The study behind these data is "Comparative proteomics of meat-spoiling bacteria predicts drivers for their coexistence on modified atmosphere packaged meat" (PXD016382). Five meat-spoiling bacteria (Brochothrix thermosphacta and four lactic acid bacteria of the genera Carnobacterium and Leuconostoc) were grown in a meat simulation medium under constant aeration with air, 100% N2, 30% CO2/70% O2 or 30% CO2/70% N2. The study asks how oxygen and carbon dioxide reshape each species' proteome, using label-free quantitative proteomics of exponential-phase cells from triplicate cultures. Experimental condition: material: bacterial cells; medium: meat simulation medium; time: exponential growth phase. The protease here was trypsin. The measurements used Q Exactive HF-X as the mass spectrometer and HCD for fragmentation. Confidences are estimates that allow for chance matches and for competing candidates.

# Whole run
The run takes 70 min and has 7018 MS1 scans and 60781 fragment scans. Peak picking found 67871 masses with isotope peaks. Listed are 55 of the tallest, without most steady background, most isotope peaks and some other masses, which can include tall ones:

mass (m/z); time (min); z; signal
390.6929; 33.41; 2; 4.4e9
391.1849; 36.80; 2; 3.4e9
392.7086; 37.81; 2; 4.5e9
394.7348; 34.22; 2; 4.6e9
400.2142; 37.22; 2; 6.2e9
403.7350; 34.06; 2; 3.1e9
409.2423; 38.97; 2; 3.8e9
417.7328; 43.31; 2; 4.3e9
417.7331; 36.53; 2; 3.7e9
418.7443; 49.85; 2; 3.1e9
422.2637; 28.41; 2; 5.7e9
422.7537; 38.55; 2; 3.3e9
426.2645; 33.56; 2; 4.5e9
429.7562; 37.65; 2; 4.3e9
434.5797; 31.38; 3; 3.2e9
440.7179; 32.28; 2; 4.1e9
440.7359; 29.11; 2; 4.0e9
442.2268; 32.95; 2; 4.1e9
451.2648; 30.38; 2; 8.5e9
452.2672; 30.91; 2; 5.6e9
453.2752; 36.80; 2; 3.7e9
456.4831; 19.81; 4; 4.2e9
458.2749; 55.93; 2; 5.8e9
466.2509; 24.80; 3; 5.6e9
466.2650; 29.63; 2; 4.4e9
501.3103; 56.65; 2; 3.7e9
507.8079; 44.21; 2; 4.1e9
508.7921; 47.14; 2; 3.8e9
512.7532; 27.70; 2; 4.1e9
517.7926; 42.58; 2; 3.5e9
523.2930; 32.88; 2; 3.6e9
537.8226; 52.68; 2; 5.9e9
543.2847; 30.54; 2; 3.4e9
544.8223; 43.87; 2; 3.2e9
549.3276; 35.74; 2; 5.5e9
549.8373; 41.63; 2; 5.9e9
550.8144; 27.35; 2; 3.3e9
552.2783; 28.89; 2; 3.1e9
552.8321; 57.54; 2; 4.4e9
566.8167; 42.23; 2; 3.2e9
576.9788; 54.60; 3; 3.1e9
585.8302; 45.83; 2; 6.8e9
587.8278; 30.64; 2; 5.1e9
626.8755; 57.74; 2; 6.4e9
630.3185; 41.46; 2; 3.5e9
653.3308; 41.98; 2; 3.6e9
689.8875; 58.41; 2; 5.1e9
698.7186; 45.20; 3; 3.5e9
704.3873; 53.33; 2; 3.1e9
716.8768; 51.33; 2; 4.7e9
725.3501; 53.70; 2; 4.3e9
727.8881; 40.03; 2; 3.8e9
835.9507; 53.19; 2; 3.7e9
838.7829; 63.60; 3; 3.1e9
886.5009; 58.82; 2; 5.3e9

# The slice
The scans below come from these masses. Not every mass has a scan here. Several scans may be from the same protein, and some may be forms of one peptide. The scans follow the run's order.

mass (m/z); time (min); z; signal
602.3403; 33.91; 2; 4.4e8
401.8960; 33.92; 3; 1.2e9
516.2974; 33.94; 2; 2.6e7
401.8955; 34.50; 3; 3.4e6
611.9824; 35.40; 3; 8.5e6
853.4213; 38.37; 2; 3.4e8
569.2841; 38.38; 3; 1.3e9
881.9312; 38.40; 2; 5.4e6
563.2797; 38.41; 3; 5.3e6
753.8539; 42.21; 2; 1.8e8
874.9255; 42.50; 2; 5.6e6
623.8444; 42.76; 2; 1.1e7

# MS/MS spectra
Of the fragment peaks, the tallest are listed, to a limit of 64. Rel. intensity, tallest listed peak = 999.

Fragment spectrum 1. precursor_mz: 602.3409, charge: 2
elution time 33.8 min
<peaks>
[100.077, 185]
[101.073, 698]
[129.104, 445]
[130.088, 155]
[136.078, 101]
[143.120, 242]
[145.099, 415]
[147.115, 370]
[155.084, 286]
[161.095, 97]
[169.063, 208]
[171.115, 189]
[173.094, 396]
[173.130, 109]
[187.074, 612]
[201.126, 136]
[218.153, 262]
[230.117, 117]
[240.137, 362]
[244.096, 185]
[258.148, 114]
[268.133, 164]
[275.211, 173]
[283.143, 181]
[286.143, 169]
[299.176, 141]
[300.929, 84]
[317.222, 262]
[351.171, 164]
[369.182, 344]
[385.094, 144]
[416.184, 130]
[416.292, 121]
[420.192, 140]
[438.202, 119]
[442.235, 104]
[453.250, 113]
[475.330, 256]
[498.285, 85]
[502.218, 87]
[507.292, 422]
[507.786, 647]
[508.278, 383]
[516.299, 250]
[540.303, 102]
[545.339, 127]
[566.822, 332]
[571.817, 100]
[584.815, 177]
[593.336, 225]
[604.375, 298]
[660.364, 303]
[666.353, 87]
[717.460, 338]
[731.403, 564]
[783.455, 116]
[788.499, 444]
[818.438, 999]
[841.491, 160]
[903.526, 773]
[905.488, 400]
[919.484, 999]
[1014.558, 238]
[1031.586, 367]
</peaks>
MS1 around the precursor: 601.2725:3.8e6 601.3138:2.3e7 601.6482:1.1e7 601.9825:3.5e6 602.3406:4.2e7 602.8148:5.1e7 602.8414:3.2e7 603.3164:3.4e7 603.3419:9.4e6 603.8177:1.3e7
Marked peaks: 903.526 -> y8+, 101.073 -> immonium Q, 507.786 -> y9-NH3++, 129.104 -> y1-H2O+, 788.499 -> y7+, 507.292 -> y9-H2O++, 145.099 -> a2+, 173.094 -> b2+, 147.115 -> y1+, 1031.586 -> y9+, 717.460 -> y6+, 566.822 -> y10++, 604.375 -> y5+, 155.084 -> b2-H2O+, 475.330 -> y4+, 516.299 -> y9++, 1014.558 -> y9-NH3+, 593.336 -> parent-H2O++, 283.143 -> b3-H2O+, 275.211 -> y2+, 130.088 -> y1-NH3+, 416.184 -> b4+
Match: ATQDALESLKK - 0.99
Probable second peptide in the scan: EGVTSADEVVAK/2 at m/z 602.81, with 187.074 -> b2+, 218.153 -> y2+, 286.143 -> b3+, 317.222 -> y3+, 416.292 -> y4+, 545.339 -> y5+, 660.364 -> y6+, 731.403 -> y7+, 818.438 -> y8+, 919.484 -> y9+

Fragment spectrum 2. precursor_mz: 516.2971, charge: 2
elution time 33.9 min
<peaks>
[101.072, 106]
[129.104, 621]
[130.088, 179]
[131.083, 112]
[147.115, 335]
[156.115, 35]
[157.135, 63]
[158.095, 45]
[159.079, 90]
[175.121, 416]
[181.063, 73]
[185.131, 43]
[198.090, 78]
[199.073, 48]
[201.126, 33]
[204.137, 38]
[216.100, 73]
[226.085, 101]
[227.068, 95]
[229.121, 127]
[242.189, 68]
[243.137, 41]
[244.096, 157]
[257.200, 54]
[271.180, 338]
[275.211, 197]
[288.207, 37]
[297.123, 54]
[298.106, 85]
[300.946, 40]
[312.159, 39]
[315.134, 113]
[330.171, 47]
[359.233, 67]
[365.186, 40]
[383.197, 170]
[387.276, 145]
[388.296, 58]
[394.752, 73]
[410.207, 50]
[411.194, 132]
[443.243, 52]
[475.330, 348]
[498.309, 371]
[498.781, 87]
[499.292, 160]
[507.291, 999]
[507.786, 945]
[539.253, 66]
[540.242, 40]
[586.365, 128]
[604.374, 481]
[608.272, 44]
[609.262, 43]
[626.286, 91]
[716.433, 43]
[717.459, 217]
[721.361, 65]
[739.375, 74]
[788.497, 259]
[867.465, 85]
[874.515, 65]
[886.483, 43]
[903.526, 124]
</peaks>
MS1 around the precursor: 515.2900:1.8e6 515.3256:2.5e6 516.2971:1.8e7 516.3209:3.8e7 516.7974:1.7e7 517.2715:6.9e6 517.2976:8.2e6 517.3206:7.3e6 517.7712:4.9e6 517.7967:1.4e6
Compared with scan 1, this peptide measures about 172.09 Da lighter. The two peak together, so the shorter may have broken off the longer in the ion source. Shared peaks include that scan's y1+, y2+, y4+, y5+, y6+, y7+ and y8+. Shifted by that mass: scan 1's b4+ to 244.096 (b2+ here).
Marked peaks: 507.291 -> parent-H2O++, 507.786 -> parent-NH3++, 129.104 -> y1-H2O+, 604.374 -> y5+, 475.330 -> y4+, 147.115 -> y1+, 788.497 -> y7+, 717.459 -> y6+, 275.211 -> y2+, 130.088 -> y1-NH3+, 244.096 -> b2+, 411.194 -> b4-NH3+, 586.365 -> y5-H2O+, 903.526 -> y8+, 315.134 -> b3+, 101.072 -> a1+, 226.085 -> b2-H2O+, 227.068 -> b2-NH3+, 626.286 -> b6-H2O+, 298.106 -> b3-NH3+, 867.465 -> b8-H2O+, 739.375 -> b7-H2O+, 216.100 -> a2+, 394.752 -> y7++, 242.189 -> int LK, 359.233 -> y6++, 539.253 -> b5-H2O+, 157.135 -> int AL-CO, 388.296 -> y3+, 257.200 -> y2-H2O+, 297.123 -> b3-H2O+, 443.243 -> b8++, 410.207 -> b4-H2O+, 330.171 -> int LES, 185.131 -> int AL, 243.137 -> int LE, 312.159 -> int LES-H2O, 201.126 -> int SL
Match: QDALESLKK - 0.99

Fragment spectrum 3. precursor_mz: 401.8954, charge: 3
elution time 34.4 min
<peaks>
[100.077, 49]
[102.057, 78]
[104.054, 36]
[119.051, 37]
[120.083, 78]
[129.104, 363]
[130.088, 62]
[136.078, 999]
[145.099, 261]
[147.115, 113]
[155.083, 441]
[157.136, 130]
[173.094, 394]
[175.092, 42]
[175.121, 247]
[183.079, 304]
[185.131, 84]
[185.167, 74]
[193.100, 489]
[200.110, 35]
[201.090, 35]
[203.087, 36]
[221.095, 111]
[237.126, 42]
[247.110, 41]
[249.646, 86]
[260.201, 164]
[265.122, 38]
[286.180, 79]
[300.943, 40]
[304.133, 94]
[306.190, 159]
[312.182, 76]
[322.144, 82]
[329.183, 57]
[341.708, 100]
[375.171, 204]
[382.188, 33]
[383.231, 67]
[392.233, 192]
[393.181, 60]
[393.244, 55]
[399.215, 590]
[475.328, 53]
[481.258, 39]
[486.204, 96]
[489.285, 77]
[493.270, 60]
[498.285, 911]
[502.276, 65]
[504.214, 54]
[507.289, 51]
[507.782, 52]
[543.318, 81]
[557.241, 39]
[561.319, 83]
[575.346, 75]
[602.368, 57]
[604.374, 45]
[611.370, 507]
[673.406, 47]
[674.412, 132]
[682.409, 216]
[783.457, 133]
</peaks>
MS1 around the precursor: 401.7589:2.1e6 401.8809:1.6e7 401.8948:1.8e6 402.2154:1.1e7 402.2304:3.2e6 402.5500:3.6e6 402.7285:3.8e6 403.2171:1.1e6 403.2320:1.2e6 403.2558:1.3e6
The same neutral mass as scan 1, in a different charge state. The peaks in common include that scan's b2+, y1+, y4+ and y5+.
Marked peaks: 155.083 -> b2-H2O+, 173.094 -> b2+, 145.099 -> a2+, 147.115 -> y1+, 130.088 -> y1-NH3+, 475.328 -> y4+, 507.782 -> y9-NH3++, 507.289 -> y9-H2O++, 604.374 -> y5+
Match: ATQDALESLKK - 0.90

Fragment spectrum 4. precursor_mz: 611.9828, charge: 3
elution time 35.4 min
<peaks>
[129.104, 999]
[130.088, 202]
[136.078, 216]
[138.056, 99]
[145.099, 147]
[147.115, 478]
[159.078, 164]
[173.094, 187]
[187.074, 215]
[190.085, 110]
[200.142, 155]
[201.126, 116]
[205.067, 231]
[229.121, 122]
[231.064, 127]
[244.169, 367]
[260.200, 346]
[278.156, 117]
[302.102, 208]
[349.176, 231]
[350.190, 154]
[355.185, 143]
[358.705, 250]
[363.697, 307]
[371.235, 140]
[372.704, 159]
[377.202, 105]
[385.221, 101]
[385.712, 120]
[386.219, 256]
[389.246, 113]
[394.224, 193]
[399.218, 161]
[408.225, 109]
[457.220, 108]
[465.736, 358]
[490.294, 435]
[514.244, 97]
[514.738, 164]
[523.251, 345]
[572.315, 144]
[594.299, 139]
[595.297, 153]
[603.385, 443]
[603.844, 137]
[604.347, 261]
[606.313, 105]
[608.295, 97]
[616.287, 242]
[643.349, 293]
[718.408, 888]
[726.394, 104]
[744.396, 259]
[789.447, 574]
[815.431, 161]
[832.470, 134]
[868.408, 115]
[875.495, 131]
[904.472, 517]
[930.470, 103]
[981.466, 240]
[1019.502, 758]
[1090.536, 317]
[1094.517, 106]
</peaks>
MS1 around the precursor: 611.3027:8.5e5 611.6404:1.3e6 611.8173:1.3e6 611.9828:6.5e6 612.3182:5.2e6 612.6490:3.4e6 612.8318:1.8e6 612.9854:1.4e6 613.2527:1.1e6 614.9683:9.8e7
Marked peaks: 129.104 -> y1-H2O+, 718.408 -> y6+, 1019.502 -> y9+, 789.447 -> y7+, 904.472 -> y8+, 147.115 -> y1+, 603.385 -> y5+, 490.294 -> y4+, 465.736 -> b9++, 260.200 -> y2+, 523.251 -> b10++, 1090.536 -> y10+, 363.697 -> b7-H2O++, 643.349 -> b6+, 744.396 -> b7+, 386.219 -> y7-H2O++, 616.287 -> b12++, 187.074 -> int DA, 302.102 -> int ADD, 130.088 -> y1-NH3+, 173.094 -> int AT, 514.738 -> b10-NH3++, 159.078 -> int DA-CO, 399.218 -> b8-H2O++, 815.431 -> b8+, 372.704 -> b7++, 200.142 -> b2+, 145.099 -> int AT-CO, 572.315 -> b5+, 371.235 -> y3-H2O+, 231.064 -> int DD, 229.121 -> int DL, 201.126 -> int DL-CO, 389.246 -> y3+, 408.225 -> b8++, 457.220 -> b9-NH3++, 606.313 -> parent-NH3+++, 726.394 -> b7-H2O+, 930.470 -> b9+, 514.244 -> b10-H2O++
Match: KAKEDATADDADLTELK - 0.99

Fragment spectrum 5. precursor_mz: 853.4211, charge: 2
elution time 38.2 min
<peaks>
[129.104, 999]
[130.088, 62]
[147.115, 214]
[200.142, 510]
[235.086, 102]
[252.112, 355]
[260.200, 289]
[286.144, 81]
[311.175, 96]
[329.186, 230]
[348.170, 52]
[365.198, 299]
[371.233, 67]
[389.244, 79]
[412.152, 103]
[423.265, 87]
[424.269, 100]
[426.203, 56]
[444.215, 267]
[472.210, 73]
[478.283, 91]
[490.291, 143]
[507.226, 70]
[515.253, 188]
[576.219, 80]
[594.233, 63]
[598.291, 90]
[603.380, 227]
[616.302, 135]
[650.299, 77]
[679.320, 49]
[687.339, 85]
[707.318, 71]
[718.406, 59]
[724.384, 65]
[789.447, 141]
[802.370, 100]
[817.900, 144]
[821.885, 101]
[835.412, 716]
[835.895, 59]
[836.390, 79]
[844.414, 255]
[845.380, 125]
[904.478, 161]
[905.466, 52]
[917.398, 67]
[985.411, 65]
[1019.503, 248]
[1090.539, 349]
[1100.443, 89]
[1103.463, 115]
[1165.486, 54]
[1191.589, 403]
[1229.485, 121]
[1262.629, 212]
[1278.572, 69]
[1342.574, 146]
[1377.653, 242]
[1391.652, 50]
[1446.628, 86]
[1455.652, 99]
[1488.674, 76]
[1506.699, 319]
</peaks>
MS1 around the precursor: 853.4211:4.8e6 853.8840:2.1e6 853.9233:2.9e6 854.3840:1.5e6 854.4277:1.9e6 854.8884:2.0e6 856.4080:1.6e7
Relative to scan 4, this peptide measures about 128.10 Da lighter. Recurring here: scan 4's y3+, y4+, y5+, y6+, y7+, y8+, y9+ and y10+. Shifted by that mass: that scan's b5+ to 444.215 (b4+ here), b6+ to 515.253 (b5+ here), b7+ to 616.302 (b6+ here), b8+ to 687.339 (b7+ here), b9+ to 802.370 (b8+ here).
Marked peaks: 129.104 -> y1-H2O+, 200.142 -> b2+, 1191.589 -> y11+, 1090.539 -> y10+, 1506.699 -> y14+, 260.200 -> y2+, 444.215 -> b4+, 844.414 -> parent-H2O++, 1019.503 -> y9+, 1377.653 -> y13+, 329.186 -> b3+, 603.380 -> y5+, 147.115 -> y1+, 1262.629 -> y12+, 515.253 -> b5+, 904.478 -> y8+, 817.900 -> y15++, 490.291 -> y4+, 789.447 -> y7+, 616.302 -> b6+, 1103.463 -> b11+, 802.370 -> b8+, 311.175 -> b3-H2O+, 598.291 -> b6-H2O+, 1446.628 -> b14+, 687.339 -> b7+, 389.244 -> y3+, 650.299 -> b13-H2O++, 371.233 -> y3-H2O+, 917.398 -> b9+, 130.088 -> y1-NH3+, 718.406 -> y6+, 426.203 -> b4-H2O+
Match: AKEDATADDADLTELK - 0.99

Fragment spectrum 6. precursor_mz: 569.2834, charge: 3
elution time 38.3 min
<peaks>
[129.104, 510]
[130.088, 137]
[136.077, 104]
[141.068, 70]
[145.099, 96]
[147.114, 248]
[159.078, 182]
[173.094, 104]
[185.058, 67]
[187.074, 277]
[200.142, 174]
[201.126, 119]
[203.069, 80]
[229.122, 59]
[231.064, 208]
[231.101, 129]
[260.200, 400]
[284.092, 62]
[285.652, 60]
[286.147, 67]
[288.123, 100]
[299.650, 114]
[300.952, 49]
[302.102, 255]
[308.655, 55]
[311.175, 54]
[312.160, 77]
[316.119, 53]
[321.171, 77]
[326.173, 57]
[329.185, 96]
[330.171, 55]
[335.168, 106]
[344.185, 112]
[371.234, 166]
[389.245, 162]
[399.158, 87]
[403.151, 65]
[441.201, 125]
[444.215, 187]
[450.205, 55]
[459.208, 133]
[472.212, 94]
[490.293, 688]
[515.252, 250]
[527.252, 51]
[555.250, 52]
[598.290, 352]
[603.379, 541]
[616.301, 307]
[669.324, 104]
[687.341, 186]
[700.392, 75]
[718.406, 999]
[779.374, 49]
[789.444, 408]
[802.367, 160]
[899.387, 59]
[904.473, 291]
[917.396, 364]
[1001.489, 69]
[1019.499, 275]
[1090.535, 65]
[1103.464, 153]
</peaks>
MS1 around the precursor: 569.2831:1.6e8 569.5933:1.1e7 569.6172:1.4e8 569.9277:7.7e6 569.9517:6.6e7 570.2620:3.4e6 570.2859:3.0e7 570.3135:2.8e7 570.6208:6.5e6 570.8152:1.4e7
Same neutral mass as scan 5, at another charge and at about the same time. Recurring here: that scan's y3+, y4+, y5+, y6+, y7+, y8+, y9+ and y10+.
Marked peaks: 718.406 -> y6+, 490.293 -> y4+, 603.379 -> y5+, 129.104 -> y1-H2O+, 789.444 -> y7+, 260.200 -> y2+, 917.396 -> b9+, 598.290 -> b6-H2O+, 616.301 -> b6+, 904.473 -> y8+, 187.074 -> int DA, 1019.499 -> y9+, 302.102 -> int ADD, 515.252 -> b5+, 147.114 -> y1+, 231.064 -> int DD, 444.215 -> b4+, 687.341 -> b7+, 159.078 -> int DA-CO, 200.142 -> b2+, 371.234 -> y3-H2O+, 389.245 -> y3+, 802.367 -> b8+, 1103.464 -> b11+, 130.088 -> y1-NH3+, 231.101 -> int TE, 201.126 -> int DL-CO, 299.650 -> b6-H2O++, 344.185 -> int LTE, 335.168 -> b7-H2O++, 173.094 -> int AT, 669.324 -> b7-H2O+, 288.123 -> int DAT, 329.185 -> b3+, 145.099 -> int AT-CO, 203.069 -> int DD-CO, 312.160 -> b3-NH3+, 700.392 -> y6-H2O+, 1001.489 -> y9-H2O+, 403.151 -> int TADD, 1090.535 -> y10+, 229.122 -> int DL, 899.387 -> b9-H2O+, 326.173 -> int LTE-H2O, 330.171 -> int DLT, 308.655 -> b6++, 311.175 -> b3-H2O+, 316.119 -> int EDA
Match: AKEDATADDADLTELK - 0.99

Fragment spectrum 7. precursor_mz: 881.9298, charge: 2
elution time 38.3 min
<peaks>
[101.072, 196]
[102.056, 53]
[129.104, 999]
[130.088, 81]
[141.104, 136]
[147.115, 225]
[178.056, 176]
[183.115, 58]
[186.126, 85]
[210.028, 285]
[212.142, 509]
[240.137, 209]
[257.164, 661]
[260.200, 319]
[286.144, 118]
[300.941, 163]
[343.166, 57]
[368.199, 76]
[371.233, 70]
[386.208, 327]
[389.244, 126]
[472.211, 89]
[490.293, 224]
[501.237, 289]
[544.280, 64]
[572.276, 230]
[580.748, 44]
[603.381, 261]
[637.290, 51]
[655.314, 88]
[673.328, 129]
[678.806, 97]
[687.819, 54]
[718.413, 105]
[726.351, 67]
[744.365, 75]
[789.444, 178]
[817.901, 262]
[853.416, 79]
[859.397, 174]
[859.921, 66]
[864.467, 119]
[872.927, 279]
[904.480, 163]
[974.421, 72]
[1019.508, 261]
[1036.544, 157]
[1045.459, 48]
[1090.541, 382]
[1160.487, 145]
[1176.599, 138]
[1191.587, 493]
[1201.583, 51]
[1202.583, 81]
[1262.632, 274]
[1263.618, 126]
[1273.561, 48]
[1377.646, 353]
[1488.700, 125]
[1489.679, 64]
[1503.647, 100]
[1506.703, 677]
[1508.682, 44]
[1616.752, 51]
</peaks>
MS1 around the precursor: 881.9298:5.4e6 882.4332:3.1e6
Against scan 6, this peptide measures about 57.02 Da heavier. Recurring here: scan 6's y3+, y4+, y5+, y6+, y7+, y8+, y9+ and y10+. Shifted by that mass: scan 6's b2+ to 257.164, b3+ to 386.208, b4+ to 501.237, b5+ to 572.276, b6+ to 673.328.
Marked peaks: 129.104 -> y1-H2O+, 1506.703 -> y14+, 257.164 -> b2+, 1191.587 -> y11+, 1090.541 -> y10+, 1377.646 -> y13+, 386.208 -> b3+, 260.200 -> y2+, 501.237 -> b4+, 872.927 -> parent-H2O++, 1262.632 -> y12+, 817.901 -> y15++, 603.381 -> y5+, 1019.508 -> y9+, 572.276 -> b5+, 147.115 -> y1+, 490.293 -> y4+, 240.137 -> b2-NH3+, 101.072 -> a1+, 789.444 -> y7+, 859.397 -> b8+, 904.480 -> y8+, 1160.487 -> b11+, 673.328 -> b6+, 389.244 -> y3+, 1488.700 -> y14-H2O+, 718.413 -> y6+, 1503.647 -> b14+, 678.806 -> b13-H2O++, 655.314 -> b6-H2O+, 130.088 -> y1-NH3+, 368.199 -> b3-H2O+, 744.365 -> b7+, 974.421 -> b9+, 371.233 -> y3-H2O+, 726.351 -> b7-H2O+, 544.280 -> a5+, 1489.679 -> y14-NH3+, 687.819 -> b13++, 102.056 -> immonium E, 1616.752 -> b15+, 637.290 -> b12++, 1273.561 -> b12+, 1045.459 -> b10+, 580.748 -> b11++
Match: [+57.0215]-AKEDATADDADLTELK - 0.60; AK[+57.0215]EDATADDADLTELK - 0.15

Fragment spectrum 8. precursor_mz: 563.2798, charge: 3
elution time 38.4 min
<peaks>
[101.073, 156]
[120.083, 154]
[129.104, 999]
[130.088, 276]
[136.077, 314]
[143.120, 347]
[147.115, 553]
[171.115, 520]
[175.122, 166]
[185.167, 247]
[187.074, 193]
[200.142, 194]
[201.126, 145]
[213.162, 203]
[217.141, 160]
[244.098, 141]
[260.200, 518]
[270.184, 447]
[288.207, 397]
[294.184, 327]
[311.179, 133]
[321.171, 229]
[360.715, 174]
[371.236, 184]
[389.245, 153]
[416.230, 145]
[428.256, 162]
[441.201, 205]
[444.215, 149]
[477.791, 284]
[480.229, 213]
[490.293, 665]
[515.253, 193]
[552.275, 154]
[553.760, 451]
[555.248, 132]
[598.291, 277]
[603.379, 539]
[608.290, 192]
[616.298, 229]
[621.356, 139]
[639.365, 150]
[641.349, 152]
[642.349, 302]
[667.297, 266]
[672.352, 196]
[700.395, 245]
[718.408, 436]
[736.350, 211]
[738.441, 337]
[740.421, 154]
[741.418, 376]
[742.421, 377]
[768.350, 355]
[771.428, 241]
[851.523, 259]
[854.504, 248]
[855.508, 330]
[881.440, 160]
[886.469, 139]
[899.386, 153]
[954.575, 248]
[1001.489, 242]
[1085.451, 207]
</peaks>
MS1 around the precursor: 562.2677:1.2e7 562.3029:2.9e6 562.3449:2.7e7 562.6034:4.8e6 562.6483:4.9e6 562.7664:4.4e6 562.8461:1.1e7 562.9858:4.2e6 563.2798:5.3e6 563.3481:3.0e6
Compared with scan 5, this peptide measures about 18.01 Da lighter. Shared peaks include scan 5's b5+, b6+, y1+, y2+, y3+, y4+, y5+ and y6+. Shifted by that mass: scan 5's b9+ to 899.386, b11+ to 1085.451, y8+ to 886.469, y9+ to 1001.489.
Marked peaks: 129.104 -> y1-H2O+, 490.293 -> y4+, 147.115 -> y1+, 603.379 -> y5+, 260.200 -> y2+, 718.408 -> y6+, 598.291 -> b6-H2O+, 130.088 -> y1-NH3+, 700.395 -> y6-H2O+, 1001.489 -> y9+, 771.428 -> y7-H2O+, 616.298 -> b6+, 1085.451 -> b11+, 200.142 -> b2+, 515.253 -> b5+, 371.236 -> y3-H2O+, 899.386 -> b9+, 389.245 -> y3+, 444.215 -> b4+, 886.469 -> y8+
Match: AKEDATADD[-18.0106]ADLTELK - 0.60; AKEDATADDAD[-18.0106]LTELK - 0.15; AKEDATAD[-18.0106]DADLTELK - 0.10

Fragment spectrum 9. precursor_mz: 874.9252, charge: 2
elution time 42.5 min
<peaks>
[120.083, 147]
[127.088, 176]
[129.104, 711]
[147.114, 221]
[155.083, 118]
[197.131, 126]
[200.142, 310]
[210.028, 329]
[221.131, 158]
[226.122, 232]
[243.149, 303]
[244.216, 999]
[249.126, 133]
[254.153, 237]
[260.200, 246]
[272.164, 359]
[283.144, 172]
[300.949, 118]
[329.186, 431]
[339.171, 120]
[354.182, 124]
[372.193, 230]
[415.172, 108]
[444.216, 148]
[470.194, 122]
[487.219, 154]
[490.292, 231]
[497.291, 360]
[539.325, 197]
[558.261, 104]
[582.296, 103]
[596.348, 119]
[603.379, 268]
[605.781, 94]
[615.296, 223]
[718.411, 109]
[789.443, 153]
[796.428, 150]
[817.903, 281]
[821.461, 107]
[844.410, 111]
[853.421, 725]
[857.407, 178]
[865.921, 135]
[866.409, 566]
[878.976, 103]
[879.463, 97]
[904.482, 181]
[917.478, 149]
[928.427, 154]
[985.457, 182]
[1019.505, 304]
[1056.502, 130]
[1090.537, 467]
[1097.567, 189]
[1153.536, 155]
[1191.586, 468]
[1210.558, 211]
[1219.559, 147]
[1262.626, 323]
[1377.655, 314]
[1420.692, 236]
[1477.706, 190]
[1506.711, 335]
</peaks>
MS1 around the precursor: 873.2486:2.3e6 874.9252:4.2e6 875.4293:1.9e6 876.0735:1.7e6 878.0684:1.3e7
Against scan 6, this peptide measures about 43.01 Da heavier. Recurring here: that scan's y2+, y4+, y5+, y6+, y7+, y8+, y9+ and y10+. Shifted by that mass: scan 6's b2+ to 243.149, b3+ to 372.193, b4+ to 487.219, b5+ to 558.261.
Marked peaks: 129.104 -> y1-H2O+, 866.409 -> parent-NH3++, 1191.586 -> y11+, 1090.537 -> y10+, 1506.711 -> y14+, 1262.626 -> y12+, 1377.655 -> y13+, 1019.505 -> y9+, 243.149 -> b2+, 817.903 -> y15++, 603.379 -> y5+, 260.200 -> y2+, 226.122 -> b2-NH3+, 490.292 -> y4+, 372.193 -> b3+, 147.114 -> y1+, 904.482 -> y8+, 487.219 -> b4+, 789.443 -> y7+, 444.216 -> int KEDA, 865.921 -> parent-H2O++, 354.182 -> b3-H2O+, 470.194 -> b4-NH3+, 718.411 -> y6+, 558.261 -> b5+
Match: [+43.0058]-AKEDATADDADLTELK - 0.85

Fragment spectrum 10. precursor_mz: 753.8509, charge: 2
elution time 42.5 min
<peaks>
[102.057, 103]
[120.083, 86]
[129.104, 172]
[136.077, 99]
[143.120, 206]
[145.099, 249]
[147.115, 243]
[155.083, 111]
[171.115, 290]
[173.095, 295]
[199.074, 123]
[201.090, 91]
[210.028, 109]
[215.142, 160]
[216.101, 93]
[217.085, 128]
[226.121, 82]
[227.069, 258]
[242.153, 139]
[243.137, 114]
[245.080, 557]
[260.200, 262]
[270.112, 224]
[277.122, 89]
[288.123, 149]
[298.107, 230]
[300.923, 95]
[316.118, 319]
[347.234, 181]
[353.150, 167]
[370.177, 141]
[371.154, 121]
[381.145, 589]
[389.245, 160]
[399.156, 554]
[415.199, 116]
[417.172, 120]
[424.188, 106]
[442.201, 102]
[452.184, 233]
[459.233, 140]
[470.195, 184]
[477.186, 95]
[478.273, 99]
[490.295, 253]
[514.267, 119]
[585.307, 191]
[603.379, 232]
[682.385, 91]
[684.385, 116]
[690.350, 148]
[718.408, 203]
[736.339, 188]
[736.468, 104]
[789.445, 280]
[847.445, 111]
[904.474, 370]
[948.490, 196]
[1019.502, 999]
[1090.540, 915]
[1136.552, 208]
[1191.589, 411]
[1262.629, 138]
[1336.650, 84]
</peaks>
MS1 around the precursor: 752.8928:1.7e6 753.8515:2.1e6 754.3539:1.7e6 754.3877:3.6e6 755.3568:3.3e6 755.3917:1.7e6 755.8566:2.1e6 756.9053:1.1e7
Against scan 5, the neutral mass is about 199.14 Da lighter. Recurring here: that scan's y5+, y6+, y7+, y8+, y9+, y10+, y11+ and y12+. Moved by the same mass: that scan's b4+ to 245.080 (b2+ here), b5+ to 316.118 (b3+ here).
Marked peaks: 1019.502 -> y9+, 1090.540 -> y10+, 245.080 -> b2+, 399.156 -> b4-H2O+, 1191.589 -> y11+, 904.474 -> y8+, 316.118 -> b3+, 173.095 -> int AT, 789.445 -> y7+, 260.200 -> y2+, 227.069 -> b2-H2O+, 490.295 -> y4+, 145.099 -> int AT-CO, 147.115 -> y1+, 603.379 -> y5+, 298.107 -> b3-H2O+, 718.408 -> y6+, 470.195 -> b5-H2O+, 129.104 -> y1-H2O+, 215.142 -> int LT, 389.245 -> y3+, 288.123 -> a3+, 1262.629 -> y12+, 217.085 -> a2+, 243.137 -> int EL, 155.083 -> int AT-H2O, 102.057 -> a1+
Match: EDATADDADLTELK - 0.99

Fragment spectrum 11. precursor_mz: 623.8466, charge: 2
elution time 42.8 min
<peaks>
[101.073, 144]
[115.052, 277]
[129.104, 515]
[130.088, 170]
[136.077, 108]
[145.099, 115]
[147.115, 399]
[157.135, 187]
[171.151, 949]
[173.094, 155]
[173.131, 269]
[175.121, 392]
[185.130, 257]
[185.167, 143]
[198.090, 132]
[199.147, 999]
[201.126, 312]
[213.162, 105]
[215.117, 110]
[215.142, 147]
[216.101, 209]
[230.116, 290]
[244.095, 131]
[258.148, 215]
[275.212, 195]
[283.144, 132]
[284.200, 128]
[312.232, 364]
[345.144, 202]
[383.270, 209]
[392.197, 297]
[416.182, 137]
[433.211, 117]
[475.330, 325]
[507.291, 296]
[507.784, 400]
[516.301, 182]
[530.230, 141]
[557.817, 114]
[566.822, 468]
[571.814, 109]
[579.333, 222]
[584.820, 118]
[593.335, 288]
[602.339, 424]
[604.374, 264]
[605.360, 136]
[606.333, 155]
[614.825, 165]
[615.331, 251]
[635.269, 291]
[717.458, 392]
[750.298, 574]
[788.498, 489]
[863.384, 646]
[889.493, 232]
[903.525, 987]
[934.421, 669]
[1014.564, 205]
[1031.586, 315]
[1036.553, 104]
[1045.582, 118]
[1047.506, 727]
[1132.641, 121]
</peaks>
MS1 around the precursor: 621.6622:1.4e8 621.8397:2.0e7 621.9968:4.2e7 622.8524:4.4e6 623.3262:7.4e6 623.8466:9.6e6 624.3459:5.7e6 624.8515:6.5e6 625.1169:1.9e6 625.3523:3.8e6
Relative to scan 1, this peptide measures about 43.01 Da heavier. Shared peaks include scan 1's y4+, y5+, y6+, y7+, y8+, y9+, y9++ and y10++. Shifted by that mass: scan 1's b2+ to 216.101.
Marked peaks: 903.525 -> y8+, 129.104 -> y1-H2O+, 788.498 -> y7+, 566.822 -> y10++, 507.784 -> y9-NH3++, 147.115 -> y1+, 717.458 -> y6+, 475.330 -> y4+, 1031.586 -> y9+, 507.291 -> y9-H2O++, 115.052 -> b1+, 604.374 -> y5+, 615.331 -> parent-NH3++, 216.101 -> b2+, 1014.564 -> y9-NH3+, 345.144 -> int TQD, 275.212 -> y2+, 516.301 -> y9++, 130.088 -> y1-NH3+, 101.073 -> immonium Q, 530.230 -> b5+, 416.182 -> int TQDA, 198.090 -> b2-H2O+, 1132.641 -> y10+, 557.817 -> y10-H2O++
Match: [+43.0058]-ATQDALESLKK - 0.85

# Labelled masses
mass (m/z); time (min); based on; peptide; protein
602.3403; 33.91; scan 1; ATQDALESLKK; dnaK
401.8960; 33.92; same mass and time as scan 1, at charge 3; ATQDALESLKK; dnaK
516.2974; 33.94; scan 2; QDALESLKK; dnaK
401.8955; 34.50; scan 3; ATQDALESLKK; dnaK
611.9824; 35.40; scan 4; KAKEDATADDADLTELK; dnaK
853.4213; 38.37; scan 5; AKEDATADDADLTELK; dnaK
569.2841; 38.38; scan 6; AKEDATADDADLTELK; dnaK
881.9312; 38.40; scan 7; [+57.0215]-AKEDATADDADLTELK (uncertain); dnaK, if the peptide is right
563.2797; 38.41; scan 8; AKEDATADD[-18.0106]ADLTELK (site uncertain); dnaK
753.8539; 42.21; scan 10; EDATADDADLTELK; dnaK
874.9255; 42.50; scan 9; [+43.0058]-AKEDATADDADLTELK; dnaK
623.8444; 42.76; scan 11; [+43.0058]-ATQDALESLKK; dnaK

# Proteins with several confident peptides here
- Scans 1, 2, 3, 4, 5, 6, 8, 9, 10 and 11: 5 peptides of Chaperone protein DnaK (dnaK, A0AB35FWL2). These scans cover residues 535-561 of its 614 residues. Scan 7 may belong here too.